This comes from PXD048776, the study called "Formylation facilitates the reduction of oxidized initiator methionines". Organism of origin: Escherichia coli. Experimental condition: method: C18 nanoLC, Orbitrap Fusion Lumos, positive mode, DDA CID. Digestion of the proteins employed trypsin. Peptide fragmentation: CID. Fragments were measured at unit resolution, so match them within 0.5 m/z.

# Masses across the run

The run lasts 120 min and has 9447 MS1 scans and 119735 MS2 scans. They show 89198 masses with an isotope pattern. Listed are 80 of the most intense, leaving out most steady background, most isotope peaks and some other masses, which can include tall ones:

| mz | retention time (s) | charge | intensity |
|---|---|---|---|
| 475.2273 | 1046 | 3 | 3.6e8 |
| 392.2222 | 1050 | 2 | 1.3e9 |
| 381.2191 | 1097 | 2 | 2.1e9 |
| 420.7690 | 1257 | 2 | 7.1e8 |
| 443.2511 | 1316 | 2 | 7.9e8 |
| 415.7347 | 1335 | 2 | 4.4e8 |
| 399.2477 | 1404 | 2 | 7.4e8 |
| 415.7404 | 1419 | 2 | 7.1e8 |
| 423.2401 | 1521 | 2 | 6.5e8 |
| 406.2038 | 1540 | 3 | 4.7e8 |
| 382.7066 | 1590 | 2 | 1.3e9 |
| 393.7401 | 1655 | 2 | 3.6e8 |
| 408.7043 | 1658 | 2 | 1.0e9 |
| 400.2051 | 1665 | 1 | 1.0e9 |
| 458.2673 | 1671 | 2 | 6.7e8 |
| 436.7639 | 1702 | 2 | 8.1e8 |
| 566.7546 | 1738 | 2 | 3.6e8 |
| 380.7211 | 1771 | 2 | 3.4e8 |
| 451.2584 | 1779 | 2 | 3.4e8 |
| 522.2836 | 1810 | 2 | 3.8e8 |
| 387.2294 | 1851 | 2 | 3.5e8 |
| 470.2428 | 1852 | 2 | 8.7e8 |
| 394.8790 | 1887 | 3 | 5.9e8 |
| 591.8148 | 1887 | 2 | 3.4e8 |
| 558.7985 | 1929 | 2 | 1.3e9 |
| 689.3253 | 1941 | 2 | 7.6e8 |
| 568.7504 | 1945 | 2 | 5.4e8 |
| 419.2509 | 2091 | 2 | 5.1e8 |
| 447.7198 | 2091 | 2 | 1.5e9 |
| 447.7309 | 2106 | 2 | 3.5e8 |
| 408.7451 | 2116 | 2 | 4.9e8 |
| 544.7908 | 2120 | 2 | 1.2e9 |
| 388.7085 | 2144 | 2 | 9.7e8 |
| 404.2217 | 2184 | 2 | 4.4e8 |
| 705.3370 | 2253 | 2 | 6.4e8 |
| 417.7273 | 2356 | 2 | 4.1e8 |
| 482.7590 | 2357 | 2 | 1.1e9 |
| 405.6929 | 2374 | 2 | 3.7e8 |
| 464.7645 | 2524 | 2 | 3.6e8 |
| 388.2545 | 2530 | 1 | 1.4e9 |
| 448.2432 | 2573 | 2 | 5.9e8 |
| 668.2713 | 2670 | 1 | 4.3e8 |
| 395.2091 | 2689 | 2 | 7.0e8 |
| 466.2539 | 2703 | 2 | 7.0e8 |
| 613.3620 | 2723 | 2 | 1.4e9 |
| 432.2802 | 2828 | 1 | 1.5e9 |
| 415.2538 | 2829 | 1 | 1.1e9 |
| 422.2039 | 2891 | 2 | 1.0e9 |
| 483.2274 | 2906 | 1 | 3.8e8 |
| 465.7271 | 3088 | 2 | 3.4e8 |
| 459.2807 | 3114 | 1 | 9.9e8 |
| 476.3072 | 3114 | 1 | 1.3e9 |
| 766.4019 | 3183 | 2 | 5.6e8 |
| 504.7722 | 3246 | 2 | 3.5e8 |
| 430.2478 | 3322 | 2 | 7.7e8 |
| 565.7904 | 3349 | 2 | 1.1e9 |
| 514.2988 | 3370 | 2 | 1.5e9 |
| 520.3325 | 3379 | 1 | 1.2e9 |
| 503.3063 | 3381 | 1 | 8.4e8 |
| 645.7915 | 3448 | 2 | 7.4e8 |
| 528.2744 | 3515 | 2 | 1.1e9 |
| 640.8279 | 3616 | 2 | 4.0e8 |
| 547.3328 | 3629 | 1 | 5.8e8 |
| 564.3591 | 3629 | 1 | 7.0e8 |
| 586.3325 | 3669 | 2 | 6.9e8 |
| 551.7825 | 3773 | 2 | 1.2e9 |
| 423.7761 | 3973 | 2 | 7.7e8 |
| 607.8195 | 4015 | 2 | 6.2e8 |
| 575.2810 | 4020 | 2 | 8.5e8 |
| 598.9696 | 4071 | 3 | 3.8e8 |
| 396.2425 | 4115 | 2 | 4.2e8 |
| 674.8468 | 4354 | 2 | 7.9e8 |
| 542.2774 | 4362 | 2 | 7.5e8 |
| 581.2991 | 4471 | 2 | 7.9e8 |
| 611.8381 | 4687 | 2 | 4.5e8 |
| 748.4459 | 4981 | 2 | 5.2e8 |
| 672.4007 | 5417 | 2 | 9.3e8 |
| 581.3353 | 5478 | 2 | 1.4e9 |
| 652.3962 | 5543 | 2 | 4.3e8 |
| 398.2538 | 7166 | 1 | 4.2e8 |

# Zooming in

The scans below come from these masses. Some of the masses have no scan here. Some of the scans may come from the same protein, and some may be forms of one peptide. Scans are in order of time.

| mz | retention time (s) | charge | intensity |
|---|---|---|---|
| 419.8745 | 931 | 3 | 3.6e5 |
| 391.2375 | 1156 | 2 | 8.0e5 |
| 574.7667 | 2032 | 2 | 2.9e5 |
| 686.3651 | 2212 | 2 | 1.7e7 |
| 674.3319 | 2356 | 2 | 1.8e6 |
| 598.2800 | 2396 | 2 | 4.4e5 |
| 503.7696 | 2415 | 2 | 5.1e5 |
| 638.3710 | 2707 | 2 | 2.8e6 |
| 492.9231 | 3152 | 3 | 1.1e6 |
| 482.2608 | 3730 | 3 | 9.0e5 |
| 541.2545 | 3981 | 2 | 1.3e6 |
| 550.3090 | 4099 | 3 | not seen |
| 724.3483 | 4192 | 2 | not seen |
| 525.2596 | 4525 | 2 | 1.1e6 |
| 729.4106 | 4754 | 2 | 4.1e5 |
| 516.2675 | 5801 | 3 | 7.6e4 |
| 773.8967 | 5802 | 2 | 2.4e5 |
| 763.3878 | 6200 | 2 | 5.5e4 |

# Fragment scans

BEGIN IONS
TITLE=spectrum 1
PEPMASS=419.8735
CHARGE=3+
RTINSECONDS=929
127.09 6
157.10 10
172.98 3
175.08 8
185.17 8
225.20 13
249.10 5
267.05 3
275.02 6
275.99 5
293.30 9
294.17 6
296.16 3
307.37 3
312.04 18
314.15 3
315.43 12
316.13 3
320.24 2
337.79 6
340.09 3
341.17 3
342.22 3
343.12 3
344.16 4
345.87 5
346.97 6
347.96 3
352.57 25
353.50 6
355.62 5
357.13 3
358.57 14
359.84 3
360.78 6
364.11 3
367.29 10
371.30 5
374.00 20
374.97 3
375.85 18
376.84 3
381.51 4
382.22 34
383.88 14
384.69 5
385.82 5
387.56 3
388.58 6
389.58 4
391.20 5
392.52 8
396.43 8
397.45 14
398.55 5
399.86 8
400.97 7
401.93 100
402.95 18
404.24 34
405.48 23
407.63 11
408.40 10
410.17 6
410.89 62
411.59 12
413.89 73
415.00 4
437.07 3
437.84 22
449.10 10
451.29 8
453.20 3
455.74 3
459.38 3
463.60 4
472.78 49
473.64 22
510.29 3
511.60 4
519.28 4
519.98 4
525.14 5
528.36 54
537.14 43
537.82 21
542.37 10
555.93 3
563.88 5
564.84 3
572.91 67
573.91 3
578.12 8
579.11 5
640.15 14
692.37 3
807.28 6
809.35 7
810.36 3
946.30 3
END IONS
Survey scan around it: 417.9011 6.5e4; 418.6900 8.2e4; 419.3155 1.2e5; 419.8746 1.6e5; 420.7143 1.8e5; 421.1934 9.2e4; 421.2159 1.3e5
Assignments: 157.10 = a2+ or y1-H2O+; 175.08 = y1+; 185.17 = b2+; 225.20 = y3++; 312.04 = y2+; 314.15 = b3+; 358.57 = y9+++; 375.85 = y6++; 382.22 = y10+++; 404.24 = y7++; 413.89 = precursor-H2O+++; 449.10 = y3+; 451.29 = b4+; 472.78 = y8++; 528.36 = y9-H2O++; 537.14 = y9++; 542.37 = b10++; 572.91 = y10++; 578.12 = y4+; 809.35 = b8+; 810.36 = b8+ M+1; 946.30 = b9+
Rank 1: LAEHGATEHHR
Confidence: secure
Protein: Ribonuclease HII (rnhB, Q8X8X6)

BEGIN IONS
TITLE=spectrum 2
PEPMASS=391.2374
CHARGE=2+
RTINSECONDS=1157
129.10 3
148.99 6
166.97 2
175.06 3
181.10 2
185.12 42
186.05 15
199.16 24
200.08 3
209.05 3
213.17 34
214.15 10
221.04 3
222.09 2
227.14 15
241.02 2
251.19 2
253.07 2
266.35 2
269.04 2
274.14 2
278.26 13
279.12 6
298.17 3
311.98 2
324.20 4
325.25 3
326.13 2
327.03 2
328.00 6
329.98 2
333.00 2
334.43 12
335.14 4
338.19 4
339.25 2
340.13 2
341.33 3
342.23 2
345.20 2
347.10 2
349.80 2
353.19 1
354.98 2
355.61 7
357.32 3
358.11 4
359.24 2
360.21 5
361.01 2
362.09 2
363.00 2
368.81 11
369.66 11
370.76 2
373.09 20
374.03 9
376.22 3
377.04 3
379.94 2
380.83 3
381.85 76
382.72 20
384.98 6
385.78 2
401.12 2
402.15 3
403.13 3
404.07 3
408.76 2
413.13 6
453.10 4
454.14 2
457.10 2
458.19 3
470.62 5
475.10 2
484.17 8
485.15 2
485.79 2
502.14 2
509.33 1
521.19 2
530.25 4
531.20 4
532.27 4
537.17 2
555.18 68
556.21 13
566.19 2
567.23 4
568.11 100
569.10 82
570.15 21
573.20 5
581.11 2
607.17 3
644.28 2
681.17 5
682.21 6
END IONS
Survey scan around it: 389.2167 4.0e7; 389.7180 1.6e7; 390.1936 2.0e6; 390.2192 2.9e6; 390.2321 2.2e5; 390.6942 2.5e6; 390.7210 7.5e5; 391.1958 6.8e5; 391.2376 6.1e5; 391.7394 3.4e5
Assignments: 175.06 = y1+; 199.16 = a2+; 209.05 = b2-H2O+; 227.14 = b2+; 278.26 = y5++; 298.17 = b3+; 381.85 = precursor-H2O++; 413.13 = y3+; 484.17 = y4+; 485.15 = y4+ M+1; 537.17 = y5-H2O+; 555.18 = y5+; 556.21 = y5+ M+1
Rank 1: LIAATHR
Confidence: secure
Protein: Transcriptional regulatory protein ZraR (zraR, Q8X613)

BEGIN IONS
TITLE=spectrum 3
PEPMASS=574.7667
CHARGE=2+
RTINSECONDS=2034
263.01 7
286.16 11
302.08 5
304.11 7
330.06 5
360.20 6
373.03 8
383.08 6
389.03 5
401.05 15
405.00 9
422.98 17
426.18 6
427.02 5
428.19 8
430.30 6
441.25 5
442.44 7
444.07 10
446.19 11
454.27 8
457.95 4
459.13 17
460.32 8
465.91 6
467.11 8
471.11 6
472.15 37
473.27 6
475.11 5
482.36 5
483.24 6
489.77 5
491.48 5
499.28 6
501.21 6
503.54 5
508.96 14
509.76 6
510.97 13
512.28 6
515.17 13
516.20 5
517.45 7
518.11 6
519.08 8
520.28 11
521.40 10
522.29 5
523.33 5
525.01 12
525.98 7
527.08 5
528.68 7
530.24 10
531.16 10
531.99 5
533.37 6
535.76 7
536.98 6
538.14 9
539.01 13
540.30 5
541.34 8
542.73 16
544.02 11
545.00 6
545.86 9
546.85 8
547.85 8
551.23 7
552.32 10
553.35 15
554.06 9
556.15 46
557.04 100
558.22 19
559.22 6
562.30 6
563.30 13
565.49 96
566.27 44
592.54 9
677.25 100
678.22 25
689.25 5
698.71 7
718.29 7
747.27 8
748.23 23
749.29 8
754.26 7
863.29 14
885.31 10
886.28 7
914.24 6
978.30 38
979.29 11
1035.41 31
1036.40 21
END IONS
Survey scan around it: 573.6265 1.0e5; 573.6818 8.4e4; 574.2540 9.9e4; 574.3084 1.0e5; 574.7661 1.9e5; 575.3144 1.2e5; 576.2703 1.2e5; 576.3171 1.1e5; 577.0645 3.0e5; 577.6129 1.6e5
Assignments: 286.16 = b3+; 304.11 = y2+; 373.03 = a4+; 383.08 = b4-H2O+; 401.05 = b4+; 444.07 = a5+; 472.15 = b5+; 473.27 = b5+ M+1; 565.49 = precursor-H2O++; 677.25 = y5+; 678.22 = y5+ M+1; 748.23 = y6+; 749.29 = y6+ M+1; 863.29 = y7+; 978.30 = y8+; 979.29 = y8+ M+1
Rank 1: VADDAP[Oxidation]LM[Oxidation]ER
Confidence: uncertain
Protein: Fe/S biogenesis protein NfuA (nfuA, P63022), if the peptide is right

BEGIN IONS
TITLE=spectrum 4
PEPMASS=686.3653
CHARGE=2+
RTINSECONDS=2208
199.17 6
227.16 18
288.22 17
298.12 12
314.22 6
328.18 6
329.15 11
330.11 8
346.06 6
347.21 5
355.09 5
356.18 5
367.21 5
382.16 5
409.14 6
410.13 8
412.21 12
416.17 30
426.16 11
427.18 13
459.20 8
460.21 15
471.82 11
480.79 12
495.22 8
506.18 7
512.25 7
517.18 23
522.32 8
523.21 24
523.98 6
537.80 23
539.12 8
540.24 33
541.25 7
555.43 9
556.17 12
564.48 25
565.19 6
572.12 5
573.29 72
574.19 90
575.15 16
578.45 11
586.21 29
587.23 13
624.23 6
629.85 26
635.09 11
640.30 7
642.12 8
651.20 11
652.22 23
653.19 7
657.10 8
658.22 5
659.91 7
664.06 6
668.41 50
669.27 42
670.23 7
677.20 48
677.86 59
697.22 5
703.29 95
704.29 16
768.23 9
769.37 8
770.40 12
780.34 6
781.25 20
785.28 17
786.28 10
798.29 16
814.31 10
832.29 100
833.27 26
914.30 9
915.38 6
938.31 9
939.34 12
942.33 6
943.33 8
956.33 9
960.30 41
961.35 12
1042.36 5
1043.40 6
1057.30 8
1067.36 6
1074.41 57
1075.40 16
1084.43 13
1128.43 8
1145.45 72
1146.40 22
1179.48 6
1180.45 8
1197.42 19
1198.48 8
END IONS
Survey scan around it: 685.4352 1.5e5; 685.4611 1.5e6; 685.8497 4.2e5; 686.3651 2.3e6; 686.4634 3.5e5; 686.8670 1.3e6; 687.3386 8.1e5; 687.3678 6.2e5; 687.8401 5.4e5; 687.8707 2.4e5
Assignments: 199.17 = a2+; 227.16 = b2+; 288.22 = y2+; 298.12 = b3+; 412.21 = b4+; 416.17 = y3+; 480.79 = y8++; 512.25 = a5+; 517.18 = y4+; 522.32 = b5-H2O+; 523.21 = b5-NH3+; 537.80 = y9++; 540.24 = b5+; 541.25 = b5+ M+1; 573.29 = y10++; 574.19 = y5+; 575.15 = y5+ M+1; 629.85 = y11++; 651.20 = b6-H2O+; 652.22 = b6-NH3+; 653.19 = b6-NH3+ M+1; 677.20 = precursor-H2O++; 703.29 = y6+; 704.29 = y6+ M+1; 780.34 = b7-H2O+; 781.25 = b7-NH3+; 798.29 = b7+; 814.31 = y7-H2O+; 832.29 = y7+; 833.27 = y7+ M+1; 938.31 = b9-H2O+; 939.34 = b9-NH3+; 942.33 = y8-H2O+; 943.33 = y8-NH3+; 956.33 = b9+; 960.30 = y8+; 961.35 = y8+ M+1; 1057.30 = y9-NH3+; 1067.36 = b10-NH3+; 1074.41 = y9+; 1075.40 = y9+ M+1; 1084.43 = b10+; 1128.43 = y10-NH3+; 1145.45 = y10+; 1146.40 = y10+ M+1; 1179.48 = b11-H2O+; 1180.45 = b11-NH3+; 1197.42 = b11+; 1198.48 = b11+ M+1
Rank 1: LLANQEEGTQIR
Confidence: secure
Protein: Fe/S biogenesis protein NfuA (nfuA, P63022)

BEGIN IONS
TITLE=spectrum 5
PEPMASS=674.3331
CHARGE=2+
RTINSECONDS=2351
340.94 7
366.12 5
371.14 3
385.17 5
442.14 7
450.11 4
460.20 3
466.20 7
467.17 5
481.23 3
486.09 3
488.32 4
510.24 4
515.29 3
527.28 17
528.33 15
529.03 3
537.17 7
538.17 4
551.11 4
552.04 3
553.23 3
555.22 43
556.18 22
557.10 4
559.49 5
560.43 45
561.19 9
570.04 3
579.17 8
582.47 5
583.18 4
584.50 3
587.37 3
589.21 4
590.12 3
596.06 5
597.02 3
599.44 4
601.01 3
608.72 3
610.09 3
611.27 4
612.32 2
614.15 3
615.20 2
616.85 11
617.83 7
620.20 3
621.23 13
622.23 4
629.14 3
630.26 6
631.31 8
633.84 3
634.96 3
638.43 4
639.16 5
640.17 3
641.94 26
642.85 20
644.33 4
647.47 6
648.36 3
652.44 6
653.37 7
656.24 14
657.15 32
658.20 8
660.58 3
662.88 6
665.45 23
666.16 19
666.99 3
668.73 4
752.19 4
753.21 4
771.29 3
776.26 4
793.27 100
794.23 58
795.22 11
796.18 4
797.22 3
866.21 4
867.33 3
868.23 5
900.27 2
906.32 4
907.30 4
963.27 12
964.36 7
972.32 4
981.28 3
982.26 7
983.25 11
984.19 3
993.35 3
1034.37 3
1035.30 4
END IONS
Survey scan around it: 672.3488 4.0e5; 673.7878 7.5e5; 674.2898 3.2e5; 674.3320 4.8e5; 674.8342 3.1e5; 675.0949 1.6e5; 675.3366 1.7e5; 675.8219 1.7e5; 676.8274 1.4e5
Assignments: 385.17 = b4+; 442.14 = b5+; 527.28 = a6+; 555.22 = b6+; 652.44 = b7+; 665.45 = precursor-H2O++; 666.16 = precursor-NH3++; 793.27 = y6+; 794.23 = y6+ M+1; 906.32 = y7+; 963.27 = y8+; 964.36 = y8+ M+1
Rank 1: LAEAGIPTQM[Dioxidation]ER
Confidence: probable
Protein: Phosphoribosylaminoimidazole-succinocarboxamide synthase (purC, P0A7D9)

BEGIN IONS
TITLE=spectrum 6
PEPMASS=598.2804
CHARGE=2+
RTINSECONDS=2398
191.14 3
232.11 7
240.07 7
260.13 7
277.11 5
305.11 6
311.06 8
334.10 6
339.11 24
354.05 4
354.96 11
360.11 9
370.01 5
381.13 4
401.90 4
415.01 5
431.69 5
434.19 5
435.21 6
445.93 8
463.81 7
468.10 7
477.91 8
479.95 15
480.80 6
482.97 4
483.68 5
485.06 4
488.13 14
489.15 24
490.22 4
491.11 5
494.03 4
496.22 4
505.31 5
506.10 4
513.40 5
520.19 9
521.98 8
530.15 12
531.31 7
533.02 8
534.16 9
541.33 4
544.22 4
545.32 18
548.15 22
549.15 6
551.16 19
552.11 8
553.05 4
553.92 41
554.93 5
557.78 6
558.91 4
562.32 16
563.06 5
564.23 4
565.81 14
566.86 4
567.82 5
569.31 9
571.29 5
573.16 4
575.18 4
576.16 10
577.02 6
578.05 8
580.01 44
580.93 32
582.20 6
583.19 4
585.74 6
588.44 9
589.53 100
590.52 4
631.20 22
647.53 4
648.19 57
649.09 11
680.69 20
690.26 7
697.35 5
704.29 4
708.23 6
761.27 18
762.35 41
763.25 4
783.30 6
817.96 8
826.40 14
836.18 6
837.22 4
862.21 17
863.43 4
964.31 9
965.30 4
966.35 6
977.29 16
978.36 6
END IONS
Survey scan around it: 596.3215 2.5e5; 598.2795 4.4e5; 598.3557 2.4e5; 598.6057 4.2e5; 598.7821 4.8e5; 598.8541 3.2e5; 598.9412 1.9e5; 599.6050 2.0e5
Assignments: 232.11 = y2+; 334.10 = b3+; 360.11 = y3+; 435.21 = b4+; 488.13 = y4+; 489.15 = y8++; 520.19 = a5+; 530.15 = b5-H2O+; 548.15 = b5+; 549.15 = b5+ M+1; 589.53 = precursor-H2O++; 631.20 = y5-NH3+; 648.19 = y5+; 649.09 = y5+ M+1; 690.26 = b6-H2O+; 708.23 = b6+; 761.27 = y6+; 836.18 = b7+; 837.22 = b7+ M+1; 862.21 = y7+; 964.31 = b8+; 965.30 = b8+ M+1; 977.29 = y8+; 978.36 = y8+ M+1
Rank 1: AFDTLC[Carbamidomethyl]QQGR
Confidence: secure
Protein: Glucitol operon activator protein (gutM, P15081)

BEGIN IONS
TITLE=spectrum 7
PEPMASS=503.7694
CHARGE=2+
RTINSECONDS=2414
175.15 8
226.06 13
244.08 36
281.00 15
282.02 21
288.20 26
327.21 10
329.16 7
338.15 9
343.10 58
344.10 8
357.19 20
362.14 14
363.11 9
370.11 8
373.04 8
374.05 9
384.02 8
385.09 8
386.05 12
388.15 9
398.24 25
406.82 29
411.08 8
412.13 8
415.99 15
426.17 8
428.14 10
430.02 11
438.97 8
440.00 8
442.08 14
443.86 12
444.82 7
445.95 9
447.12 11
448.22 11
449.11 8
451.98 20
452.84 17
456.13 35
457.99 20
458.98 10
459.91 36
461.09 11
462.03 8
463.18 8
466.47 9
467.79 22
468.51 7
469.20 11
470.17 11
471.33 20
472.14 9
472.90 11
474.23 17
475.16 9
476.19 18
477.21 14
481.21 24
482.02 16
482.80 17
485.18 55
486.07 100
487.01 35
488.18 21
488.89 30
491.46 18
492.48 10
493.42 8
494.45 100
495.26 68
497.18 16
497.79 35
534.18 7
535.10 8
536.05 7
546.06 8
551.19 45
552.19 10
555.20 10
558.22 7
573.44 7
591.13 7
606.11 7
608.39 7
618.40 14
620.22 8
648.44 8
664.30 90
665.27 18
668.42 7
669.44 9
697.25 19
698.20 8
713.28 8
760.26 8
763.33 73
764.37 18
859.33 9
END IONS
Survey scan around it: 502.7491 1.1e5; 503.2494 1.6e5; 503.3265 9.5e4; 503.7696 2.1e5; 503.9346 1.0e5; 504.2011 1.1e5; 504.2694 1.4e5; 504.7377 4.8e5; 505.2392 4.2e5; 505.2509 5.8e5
Assignments: 175.15 = y1+; 226.06 = b2-H2O+; 244.08 = b2+; 338.15 = y2+; 343.10 = b3+; 456.13 = b4+; 494.45 = precursor-H2O++; 534.18 = y4-NH3+; 551.19 = y4+; 552.19 = y4+ M+1; 555.20 = b5+; 664.30 = y5+; 665.27 = y5+ M+1; 763.33 = y6+; 764.37 = y6+ M+1
Rank 1: NEVIVNYR
Confidence: secure
Protein: Flagellar protein FlhE (flhE, P76297)

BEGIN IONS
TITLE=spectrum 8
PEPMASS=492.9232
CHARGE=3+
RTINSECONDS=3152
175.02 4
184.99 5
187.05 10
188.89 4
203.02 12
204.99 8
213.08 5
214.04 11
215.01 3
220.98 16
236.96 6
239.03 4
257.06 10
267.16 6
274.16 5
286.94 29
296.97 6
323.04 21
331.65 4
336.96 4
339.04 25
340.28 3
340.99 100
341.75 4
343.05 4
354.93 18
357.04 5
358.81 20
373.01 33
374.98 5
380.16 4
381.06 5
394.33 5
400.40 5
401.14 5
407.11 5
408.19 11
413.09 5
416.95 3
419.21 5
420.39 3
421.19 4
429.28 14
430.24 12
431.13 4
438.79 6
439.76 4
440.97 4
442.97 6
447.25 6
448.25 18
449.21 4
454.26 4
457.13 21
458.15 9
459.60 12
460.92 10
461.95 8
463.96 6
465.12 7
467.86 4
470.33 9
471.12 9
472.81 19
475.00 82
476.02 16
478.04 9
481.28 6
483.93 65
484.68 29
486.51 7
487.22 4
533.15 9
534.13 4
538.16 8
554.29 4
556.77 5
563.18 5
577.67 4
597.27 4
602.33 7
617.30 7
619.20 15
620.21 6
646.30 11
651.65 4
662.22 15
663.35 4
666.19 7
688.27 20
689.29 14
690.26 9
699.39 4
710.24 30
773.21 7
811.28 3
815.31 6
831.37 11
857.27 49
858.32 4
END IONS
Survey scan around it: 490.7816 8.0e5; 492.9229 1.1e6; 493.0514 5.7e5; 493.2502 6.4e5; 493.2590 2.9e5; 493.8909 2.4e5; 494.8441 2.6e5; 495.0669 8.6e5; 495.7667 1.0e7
Assignments: 175.02 = y1+; 187.05 = y3++; 214.04 = a2+; 257.06 = y2-NH3+; 274.16 = y2+; 339.04 = b3-H2O+; 357.04 = b3+; 358.81 = b6++; 373.01 = y3+; 408.19 = b7++; 472.81 = b8++; 533.15 = y4+; 534.13 = y4+ M+1; 619.20 = b5+; 620.21 = b5+ M+1; 662.22 = y5+; 663.35 = y5+ M+1; 815.31 = b7+
Rank 1: KLDM[Dioxidation]VPVEC[Carbamidomethyl]VVR
Confidence: favoured
Protein: Phosphoribosylaminoimidazole-succinocarboxamide synthase (purC, P0A7D9), if the peptide is right

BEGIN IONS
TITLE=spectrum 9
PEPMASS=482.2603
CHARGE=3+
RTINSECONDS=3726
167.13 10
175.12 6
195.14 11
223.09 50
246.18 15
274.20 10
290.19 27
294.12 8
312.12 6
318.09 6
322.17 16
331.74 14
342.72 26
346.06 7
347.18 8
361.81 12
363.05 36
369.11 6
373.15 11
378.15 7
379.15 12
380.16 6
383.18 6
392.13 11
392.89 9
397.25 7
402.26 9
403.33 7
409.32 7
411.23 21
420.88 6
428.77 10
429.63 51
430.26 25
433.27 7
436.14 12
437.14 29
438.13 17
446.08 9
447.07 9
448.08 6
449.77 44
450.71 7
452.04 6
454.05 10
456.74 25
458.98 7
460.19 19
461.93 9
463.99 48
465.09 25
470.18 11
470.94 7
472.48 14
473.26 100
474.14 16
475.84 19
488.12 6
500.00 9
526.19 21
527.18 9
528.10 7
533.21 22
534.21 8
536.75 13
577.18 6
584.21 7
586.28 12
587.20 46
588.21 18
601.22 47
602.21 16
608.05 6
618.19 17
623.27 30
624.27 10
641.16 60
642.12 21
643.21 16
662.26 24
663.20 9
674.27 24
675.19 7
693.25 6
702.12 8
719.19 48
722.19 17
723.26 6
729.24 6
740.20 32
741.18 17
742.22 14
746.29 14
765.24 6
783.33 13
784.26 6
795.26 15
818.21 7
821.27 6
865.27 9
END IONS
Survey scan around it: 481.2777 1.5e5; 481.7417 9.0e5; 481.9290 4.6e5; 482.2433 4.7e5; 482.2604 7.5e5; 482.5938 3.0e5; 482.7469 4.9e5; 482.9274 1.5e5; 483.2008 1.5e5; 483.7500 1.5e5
Assignments: 175.12 = y1+; 274.20 = y2+; 342.72 = b6++; 373.15 = y3+; 392.13 = b7++; 429.63 = y7++; 456.74 = b8++; 470.18 = b4-H2O+ or y8-H2O++; 488.12 = b4+; 533.21 = y4+; 534.21 = y4+ M+1; 536.75 = b9++; 586.28 = b10++; 587.20 = b5+; 588.21 = b5+ M+1; 662.26 = y5+; 663.20 = y5+ M+1; 783.33 = b7+; 784.26 = b7+ M+1
Rank 1: KLDMVPVEC[Carbamidomethyl]VVR
Confidence: secure
Protein: Phosphoribosylaminoimidazole-succinocarboxamide synthase (purC, P0A7D9)

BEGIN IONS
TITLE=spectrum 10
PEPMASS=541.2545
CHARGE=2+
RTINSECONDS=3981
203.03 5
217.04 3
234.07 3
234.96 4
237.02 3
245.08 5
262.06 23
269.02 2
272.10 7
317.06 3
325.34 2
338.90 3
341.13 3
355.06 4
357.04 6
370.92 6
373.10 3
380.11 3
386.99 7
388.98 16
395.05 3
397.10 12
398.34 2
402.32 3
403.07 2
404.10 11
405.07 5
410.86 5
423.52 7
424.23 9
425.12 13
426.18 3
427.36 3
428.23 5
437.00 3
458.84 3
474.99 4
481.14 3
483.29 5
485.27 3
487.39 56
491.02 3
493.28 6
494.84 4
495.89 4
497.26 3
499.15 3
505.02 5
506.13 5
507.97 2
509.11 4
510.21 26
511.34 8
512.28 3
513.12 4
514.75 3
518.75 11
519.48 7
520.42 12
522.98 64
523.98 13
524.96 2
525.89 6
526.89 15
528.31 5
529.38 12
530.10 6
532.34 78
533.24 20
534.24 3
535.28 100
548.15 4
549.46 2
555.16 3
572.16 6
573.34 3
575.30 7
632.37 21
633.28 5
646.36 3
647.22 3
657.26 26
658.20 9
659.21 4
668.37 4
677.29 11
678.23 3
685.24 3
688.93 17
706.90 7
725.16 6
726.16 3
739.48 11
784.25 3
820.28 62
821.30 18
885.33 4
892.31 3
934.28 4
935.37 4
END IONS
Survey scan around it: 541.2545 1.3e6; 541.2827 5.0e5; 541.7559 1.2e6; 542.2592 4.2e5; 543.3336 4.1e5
Assignments: 217.04 = y2-NH3+; 245.08 = b2-NH3+; 262.06 = b2+; 380.11 = y3-NH3+; 397.10 = y3+ or a3+; 425.12 = b3+; 426.18 = b3+ M+1; 510.21 = y4+; 511.34 = y4+ M+1; 532.34 = precursor-H2O++; 555.16 = b4-NH3+; 572.16 = b4+; 573.34 = b4+ M+1; 657.26 = y5+; 658.20 = y5+ M+1; 685.24 = b5+; 820.28 = y6+; 821.30 = y6+ M+1; 934.28 = y7+
Rank 1: FNYFIM[Dioxidation]SK
Confidence: probable
Protein: Phosphoribosylaminoimidazole-succinocarboxamide synthase (purC, P0A7D9)

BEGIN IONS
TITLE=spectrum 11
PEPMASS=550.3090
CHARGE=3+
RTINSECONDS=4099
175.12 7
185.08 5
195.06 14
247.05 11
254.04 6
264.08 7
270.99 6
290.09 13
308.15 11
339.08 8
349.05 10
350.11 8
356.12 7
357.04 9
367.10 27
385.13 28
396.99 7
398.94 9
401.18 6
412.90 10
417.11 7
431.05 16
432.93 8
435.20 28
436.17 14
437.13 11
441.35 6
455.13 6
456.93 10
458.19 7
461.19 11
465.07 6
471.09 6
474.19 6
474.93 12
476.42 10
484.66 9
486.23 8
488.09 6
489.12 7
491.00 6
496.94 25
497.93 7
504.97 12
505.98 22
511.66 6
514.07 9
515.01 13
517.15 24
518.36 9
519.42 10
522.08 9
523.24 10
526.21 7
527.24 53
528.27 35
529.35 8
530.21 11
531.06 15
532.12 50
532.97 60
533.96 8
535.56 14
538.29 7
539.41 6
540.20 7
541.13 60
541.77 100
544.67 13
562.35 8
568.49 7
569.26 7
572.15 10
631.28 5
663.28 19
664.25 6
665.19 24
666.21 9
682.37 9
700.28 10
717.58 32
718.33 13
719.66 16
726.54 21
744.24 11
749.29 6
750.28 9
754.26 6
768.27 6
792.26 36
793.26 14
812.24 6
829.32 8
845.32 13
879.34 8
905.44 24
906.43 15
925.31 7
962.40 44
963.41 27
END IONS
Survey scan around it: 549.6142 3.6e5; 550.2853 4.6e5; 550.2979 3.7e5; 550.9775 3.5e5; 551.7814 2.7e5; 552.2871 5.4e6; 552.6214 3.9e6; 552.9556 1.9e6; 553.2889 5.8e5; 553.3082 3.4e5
Assignments: none
Rank 1: no peptide assigned

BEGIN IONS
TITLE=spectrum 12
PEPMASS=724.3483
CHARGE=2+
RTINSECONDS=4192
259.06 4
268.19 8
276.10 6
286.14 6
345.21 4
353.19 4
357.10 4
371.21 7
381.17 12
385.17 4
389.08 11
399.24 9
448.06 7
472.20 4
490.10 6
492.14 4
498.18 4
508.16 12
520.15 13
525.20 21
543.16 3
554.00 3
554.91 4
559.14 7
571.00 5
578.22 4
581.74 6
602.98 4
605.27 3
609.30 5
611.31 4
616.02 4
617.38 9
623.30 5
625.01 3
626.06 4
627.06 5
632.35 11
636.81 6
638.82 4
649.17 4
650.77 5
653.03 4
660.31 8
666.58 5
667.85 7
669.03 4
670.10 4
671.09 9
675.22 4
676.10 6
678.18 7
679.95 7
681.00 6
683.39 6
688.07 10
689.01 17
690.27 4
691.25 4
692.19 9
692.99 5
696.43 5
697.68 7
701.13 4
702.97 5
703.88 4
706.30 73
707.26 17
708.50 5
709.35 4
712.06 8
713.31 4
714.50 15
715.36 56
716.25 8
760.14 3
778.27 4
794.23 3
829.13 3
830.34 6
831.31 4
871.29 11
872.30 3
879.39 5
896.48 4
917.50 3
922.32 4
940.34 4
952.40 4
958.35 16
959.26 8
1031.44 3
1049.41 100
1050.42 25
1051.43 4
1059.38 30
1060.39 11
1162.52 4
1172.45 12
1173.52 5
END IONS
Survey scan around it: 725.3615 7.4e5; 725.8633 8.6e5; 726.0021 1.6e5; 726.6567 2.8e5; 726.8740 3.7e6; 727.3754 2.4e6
Assignments: 259.06 = b2-NH3+; 276.10 = b2+; 345.21 = y3+; 389.08 = b3+; 472.20 = b4-H2O+; 490.10 = b4+; 508.16 = y4+; 559.14 = b5-H2O+; 623.30 = y5+; 706.30 = b6-H2O+; 715.36 = precursor-H2O++; 871.29 = y7+; 872.30 = y7+ M+1; 922.32 = b8-H2O+; 958.35 = y8+; 959.26 = y8+ M+1; 1059.38 = y9+; 1060.39 = y9+ M+1; 1172.45 = y10+; 1173.52 = y10+ M+1
Rank 1: M[Oxidation]QLTSFTDYGLR
Confidence: secure
Protein: HTH-type transcriptional repressor NsrR (nsrR, P0AF65)

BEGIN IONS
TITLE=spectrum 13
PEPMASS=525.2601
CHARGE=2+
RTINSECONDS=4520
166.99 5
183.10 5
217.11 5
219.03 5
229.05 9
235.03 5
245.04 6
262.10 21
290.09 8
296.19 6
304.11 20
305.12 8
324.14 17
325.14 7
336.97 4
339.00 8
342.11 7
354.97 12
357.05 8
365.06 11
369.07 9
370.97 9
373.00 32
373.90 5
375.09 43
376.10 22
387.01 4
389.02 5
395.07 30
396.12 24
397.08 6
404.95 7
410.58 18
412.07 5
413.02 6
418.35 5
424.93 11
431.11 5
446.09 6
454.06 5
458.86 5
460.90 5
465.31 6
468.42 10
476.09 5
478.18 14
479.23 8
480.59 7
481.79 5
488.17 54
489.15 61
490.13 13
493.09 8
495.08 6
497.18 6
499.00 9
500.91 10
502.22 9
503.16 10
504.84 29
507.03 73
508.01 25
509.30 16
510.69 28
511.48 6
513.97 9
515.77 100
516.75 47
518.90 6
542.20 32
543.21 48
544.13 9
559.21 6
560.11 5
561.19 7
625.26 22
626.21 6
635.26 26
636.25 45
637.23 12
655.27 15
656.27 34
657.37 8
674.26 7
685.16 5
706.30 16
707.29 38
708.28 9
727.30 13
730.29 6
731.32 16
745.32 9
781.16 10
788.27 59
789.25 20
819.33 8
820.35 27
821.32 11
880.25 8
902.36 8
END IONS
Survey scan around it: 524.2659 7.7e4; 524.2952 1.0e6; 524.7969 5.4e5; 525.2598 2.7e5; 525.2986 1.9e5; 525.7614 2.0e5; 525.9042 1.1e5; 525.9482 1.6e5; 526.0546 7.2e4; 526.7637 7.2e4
Relative to scan 10, the neutral mass is about 31.99 Da lighter. The peaks in common include that scan's b2+, b3+ and b5+. Shifted by that mass: that scan's y4+ to 478.18, y5+ to 625.26, y6+ to 788.27, y7+ to 902.36.
Assignments: 217.11 = y2-NH3+; 245.04 = b2-NH3+; 262.10 = b2+; 365.06 = y3+; 424.93 = b3+; 478.18 = y4+; 515.77 = precursor-H2O++; 625.26 = y5+; 626.21 = y5+ M+1; 685.16 = b5+; 788.27 = y6+; 789.25 = y6+ M+1; 902.36 = y7+
Rank 1: FNYFIMSK
Confidence: probable
Protein: Phosphoribosylaminoimidazole-succinocarboxamide synthase (purC, P0A7D9)

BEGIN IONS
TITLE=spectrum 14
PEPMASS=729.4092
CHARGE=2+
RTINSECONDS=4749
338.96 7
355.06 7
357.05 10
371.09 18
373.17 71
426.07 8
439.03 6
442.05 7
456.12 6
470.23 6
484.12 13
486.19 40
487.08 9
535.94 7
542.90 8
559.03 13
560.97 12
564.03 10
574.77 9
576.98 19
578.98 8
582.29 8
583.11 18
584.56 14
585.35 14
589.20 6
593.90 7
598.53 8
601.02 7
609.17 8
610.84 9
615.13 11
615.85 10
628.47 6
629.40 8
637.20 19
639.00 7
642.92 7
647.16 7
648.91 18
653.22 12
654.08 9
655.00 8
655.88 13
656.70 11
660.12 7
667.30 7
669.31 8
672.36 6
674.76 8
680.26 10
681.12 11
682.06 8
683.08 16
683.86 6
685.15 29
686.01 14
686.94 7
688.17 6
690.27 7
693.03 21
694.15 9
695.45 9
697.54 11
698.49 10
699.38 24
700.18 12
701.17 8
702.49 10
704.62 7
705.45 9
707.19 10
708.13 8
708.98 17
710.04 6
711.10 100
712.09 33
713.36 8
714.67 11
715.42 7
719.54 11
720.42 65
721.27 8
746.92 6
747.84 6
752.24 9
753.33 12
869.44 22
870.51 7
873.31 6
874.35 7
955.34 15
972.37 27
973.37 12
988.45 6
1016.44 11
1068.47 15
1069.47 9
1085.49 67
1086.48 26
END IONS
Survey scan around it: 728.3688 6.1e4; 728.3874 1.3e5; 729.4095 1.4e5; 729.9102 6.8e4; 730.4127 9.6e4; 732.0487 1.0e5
Assignments: 355.06 = y3-H2O+; 373.17 = y3+; 486.19 = y4+; 487.08 = y4+ M+1; 585.35 = y5+; 589.20 = b5+; 699.38 = y6+; 720.42 = precursor-H2O++; 869.44 = y8+; 870.51 = y8+ M+1; 873.31 = b8+; 972.37 = b9+; 973.37 = b9+ M+1; 1016.44 = y9+; 1068.47 = b10-NH3+; 1069.47 = b10-NH3+ M+1; 1085.49 = b10+; 1086.48 = b10+ M+1
Rank 1: IAEQFGLNVLPTR
Confidence: secure
Protein: Ribosomal RNA dihydrouridine synthase (rdsA, P37631)

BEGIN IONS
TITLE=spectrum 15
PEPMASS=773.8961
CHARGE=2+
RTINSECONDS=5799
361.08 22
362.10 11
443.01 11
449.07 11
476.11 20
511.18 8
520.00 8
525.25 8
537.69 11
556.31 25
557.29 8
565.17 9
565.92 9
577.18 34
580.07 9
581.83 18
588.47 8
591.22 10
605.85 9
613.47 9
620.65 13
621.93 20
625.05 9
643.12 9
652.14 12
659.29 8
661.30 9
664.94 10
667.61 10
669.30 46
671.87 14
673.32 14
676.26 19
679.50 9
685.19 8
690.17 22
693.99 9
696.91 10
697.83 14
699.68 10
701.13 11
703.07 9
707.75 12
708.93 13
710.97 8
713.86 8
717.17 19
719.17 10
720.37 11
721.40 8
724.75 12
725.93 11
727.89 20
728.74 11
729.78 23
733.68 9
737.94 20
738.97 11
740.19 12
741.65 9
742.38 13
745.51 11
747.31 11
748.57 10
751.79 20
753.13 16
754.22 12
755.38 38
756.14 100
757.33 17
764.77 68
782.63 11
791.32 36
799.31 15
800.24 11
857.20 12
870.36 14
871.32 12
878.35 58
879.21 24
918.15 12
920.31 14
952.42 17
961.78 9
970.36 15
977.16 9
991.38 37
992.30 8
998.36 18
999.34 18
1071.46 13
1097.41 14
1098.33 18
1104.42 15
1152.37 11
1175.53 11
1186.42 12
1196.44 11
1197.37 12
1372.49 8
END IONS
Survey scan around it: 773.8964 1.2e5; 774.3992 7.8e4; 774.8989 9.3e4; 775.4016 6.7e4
Assignments: 361.08 = y2+; 443.01 = b4+; 476.11 = y3+; 556.31 = b5+; 557.29 = b5+ M+1; 577.18 = y4+; 669.30 = b6+; 690.17 = y5+; 756.14 = b7+; 757.33 = b7+ M+1; 764.77 = precursor-H2O++; 791.32 = y6+; 878.35 = y7+; 879.21 = y7+ M+1; 952.42 = b9-H2O+; 970.36 = b9+; 991.38 = y8+; 992.30 = y8+ M+1; 1071.46 = b10+; 1104.42 = y9+; 1175.53 = y10+; 1186.42 = b11+; 1372.49 = b12+
Rank 1: DQQALISTLTDWR
Confidence: secure
Protein: Ribosomal RNA dihydrouridine synthase (rdsA, P37631)

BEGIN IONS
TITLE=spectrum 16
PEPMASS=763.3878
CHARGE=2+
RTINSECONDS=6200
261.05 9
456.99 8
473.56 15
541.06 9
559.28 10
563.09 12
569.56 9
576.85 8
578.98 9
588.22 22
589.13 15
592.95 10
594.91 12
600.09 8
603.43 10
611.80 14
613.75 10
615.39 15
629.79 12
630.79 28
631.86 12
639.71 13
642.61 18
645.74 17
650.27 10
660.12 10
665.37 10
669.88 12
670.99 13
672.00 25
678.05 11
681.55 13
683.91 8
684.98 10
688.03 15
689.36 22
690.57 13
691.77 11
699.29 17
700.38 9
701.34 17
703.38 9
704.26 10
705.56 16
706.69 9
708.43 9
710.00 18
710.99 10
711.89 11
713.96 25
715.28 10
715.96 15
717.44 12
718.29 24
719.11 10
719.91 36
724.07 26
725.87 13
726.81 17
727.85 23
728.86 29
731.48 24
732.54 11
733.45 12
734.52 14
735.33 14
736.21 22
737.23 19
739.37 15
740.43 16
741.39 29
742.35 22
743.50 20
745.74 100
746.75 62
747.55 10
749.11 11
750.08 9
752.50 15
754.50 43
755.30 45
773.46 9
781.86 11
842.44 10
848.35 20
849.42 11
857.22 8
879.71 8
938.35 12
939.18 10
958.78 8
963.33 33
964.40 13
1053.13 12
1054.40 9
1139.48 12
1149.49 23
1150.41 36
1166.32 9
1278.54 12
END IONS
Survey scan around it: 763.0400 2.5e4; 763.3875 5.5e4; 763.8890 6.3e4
Assignments: 261.05 = y2+; 563.09 = b4+; 588.22 = y5+; 650.27 = a5+; 660.12 = b5-H2O+; 678.05 = b5+; 701.34 = y6+; 754.50 = precursor-H2O++; 755.30 = precursor-NH3++; 848.35 = y7+; 849.42 = y7+ M+1; 938.35 = b7+; 963.33 = y8+; 964.40 = y8+ M+1; 1149.49 = y9+; 1166.32 = b9+
Rank 1: FTQWDFIDLVNK
Confidence: secure
Protein: Ribosomal RNA dihydrouridine synthase (rdsA, P37631)

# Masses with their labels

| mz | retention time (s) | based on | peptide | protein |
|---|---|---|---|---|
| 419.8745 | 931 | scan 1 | LAEHGATEHHR | rnhB |
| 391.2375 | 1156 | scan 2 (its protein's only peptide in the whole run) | LIAATHR | zraR (rests on one peptide) |
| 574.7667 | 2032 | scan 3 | VADDAP[Oxidation]LM[Oxidation]ER (uncertain) | nfuA, if the peptide is right |
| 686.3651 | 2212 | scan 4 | LLANQEEGTQIR | nfuA |
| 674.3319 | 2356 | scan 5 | LAEAGIPTQM[Dioxidation]ER | purC |
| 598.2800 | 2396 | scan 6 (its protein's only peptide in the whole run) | AFDTLC[Carbamidomethyl]QQGR | gutM (rests on one peptide) |
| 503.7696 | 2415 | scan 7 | NEVIVNYR | flhE |
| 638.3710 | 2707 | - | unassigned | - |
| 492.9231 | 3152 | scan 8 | KLDM[Dioxidation]VPVEC[Carbamidomethyl]VVR (uncertain) | purC, if the peptide is right |
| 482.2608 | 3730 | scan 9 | KLDMVPVEC[Carbamidomethyl]VVR | purC |
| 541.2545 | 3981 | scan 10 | FNYFIM[Dioxidation]SK | purC |
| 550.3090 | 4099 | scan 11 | unassigned | - |
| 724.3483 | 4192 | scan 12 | M[Oxidation]QLTSFTDYGLR | nsrR |
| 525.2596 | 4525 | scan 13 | FNYFIMSK | purC |
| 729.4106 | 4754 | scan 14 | IAEQFGLNVLPTR | rdsA |
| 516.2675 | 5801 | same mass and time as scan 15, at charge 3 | DQQALISTLTDWR | rdsA |
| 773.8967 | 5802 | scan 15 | DQQALISTLTDWR | rdsA |
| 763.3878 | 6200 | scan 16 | FTQWDFIDLVNK | rdsA |

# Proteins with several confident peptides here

- Scans 5, 9, 10 and 13: 3 peptides of Phosphoribosylaminoimidazole-succinocarboxamide synthase (purC, P0A7D9). These scans cover residues 53-72 and 83-94 of its 237 residues. Scan 8 may belong here too.
- Scans 14, 15 and 16: 3 peptides of Ribosomal RNA dihydrouridine synthase (rdsA, P37631). These scans cover residues 77-88, 176-188 and 313-325 of its 400 residues.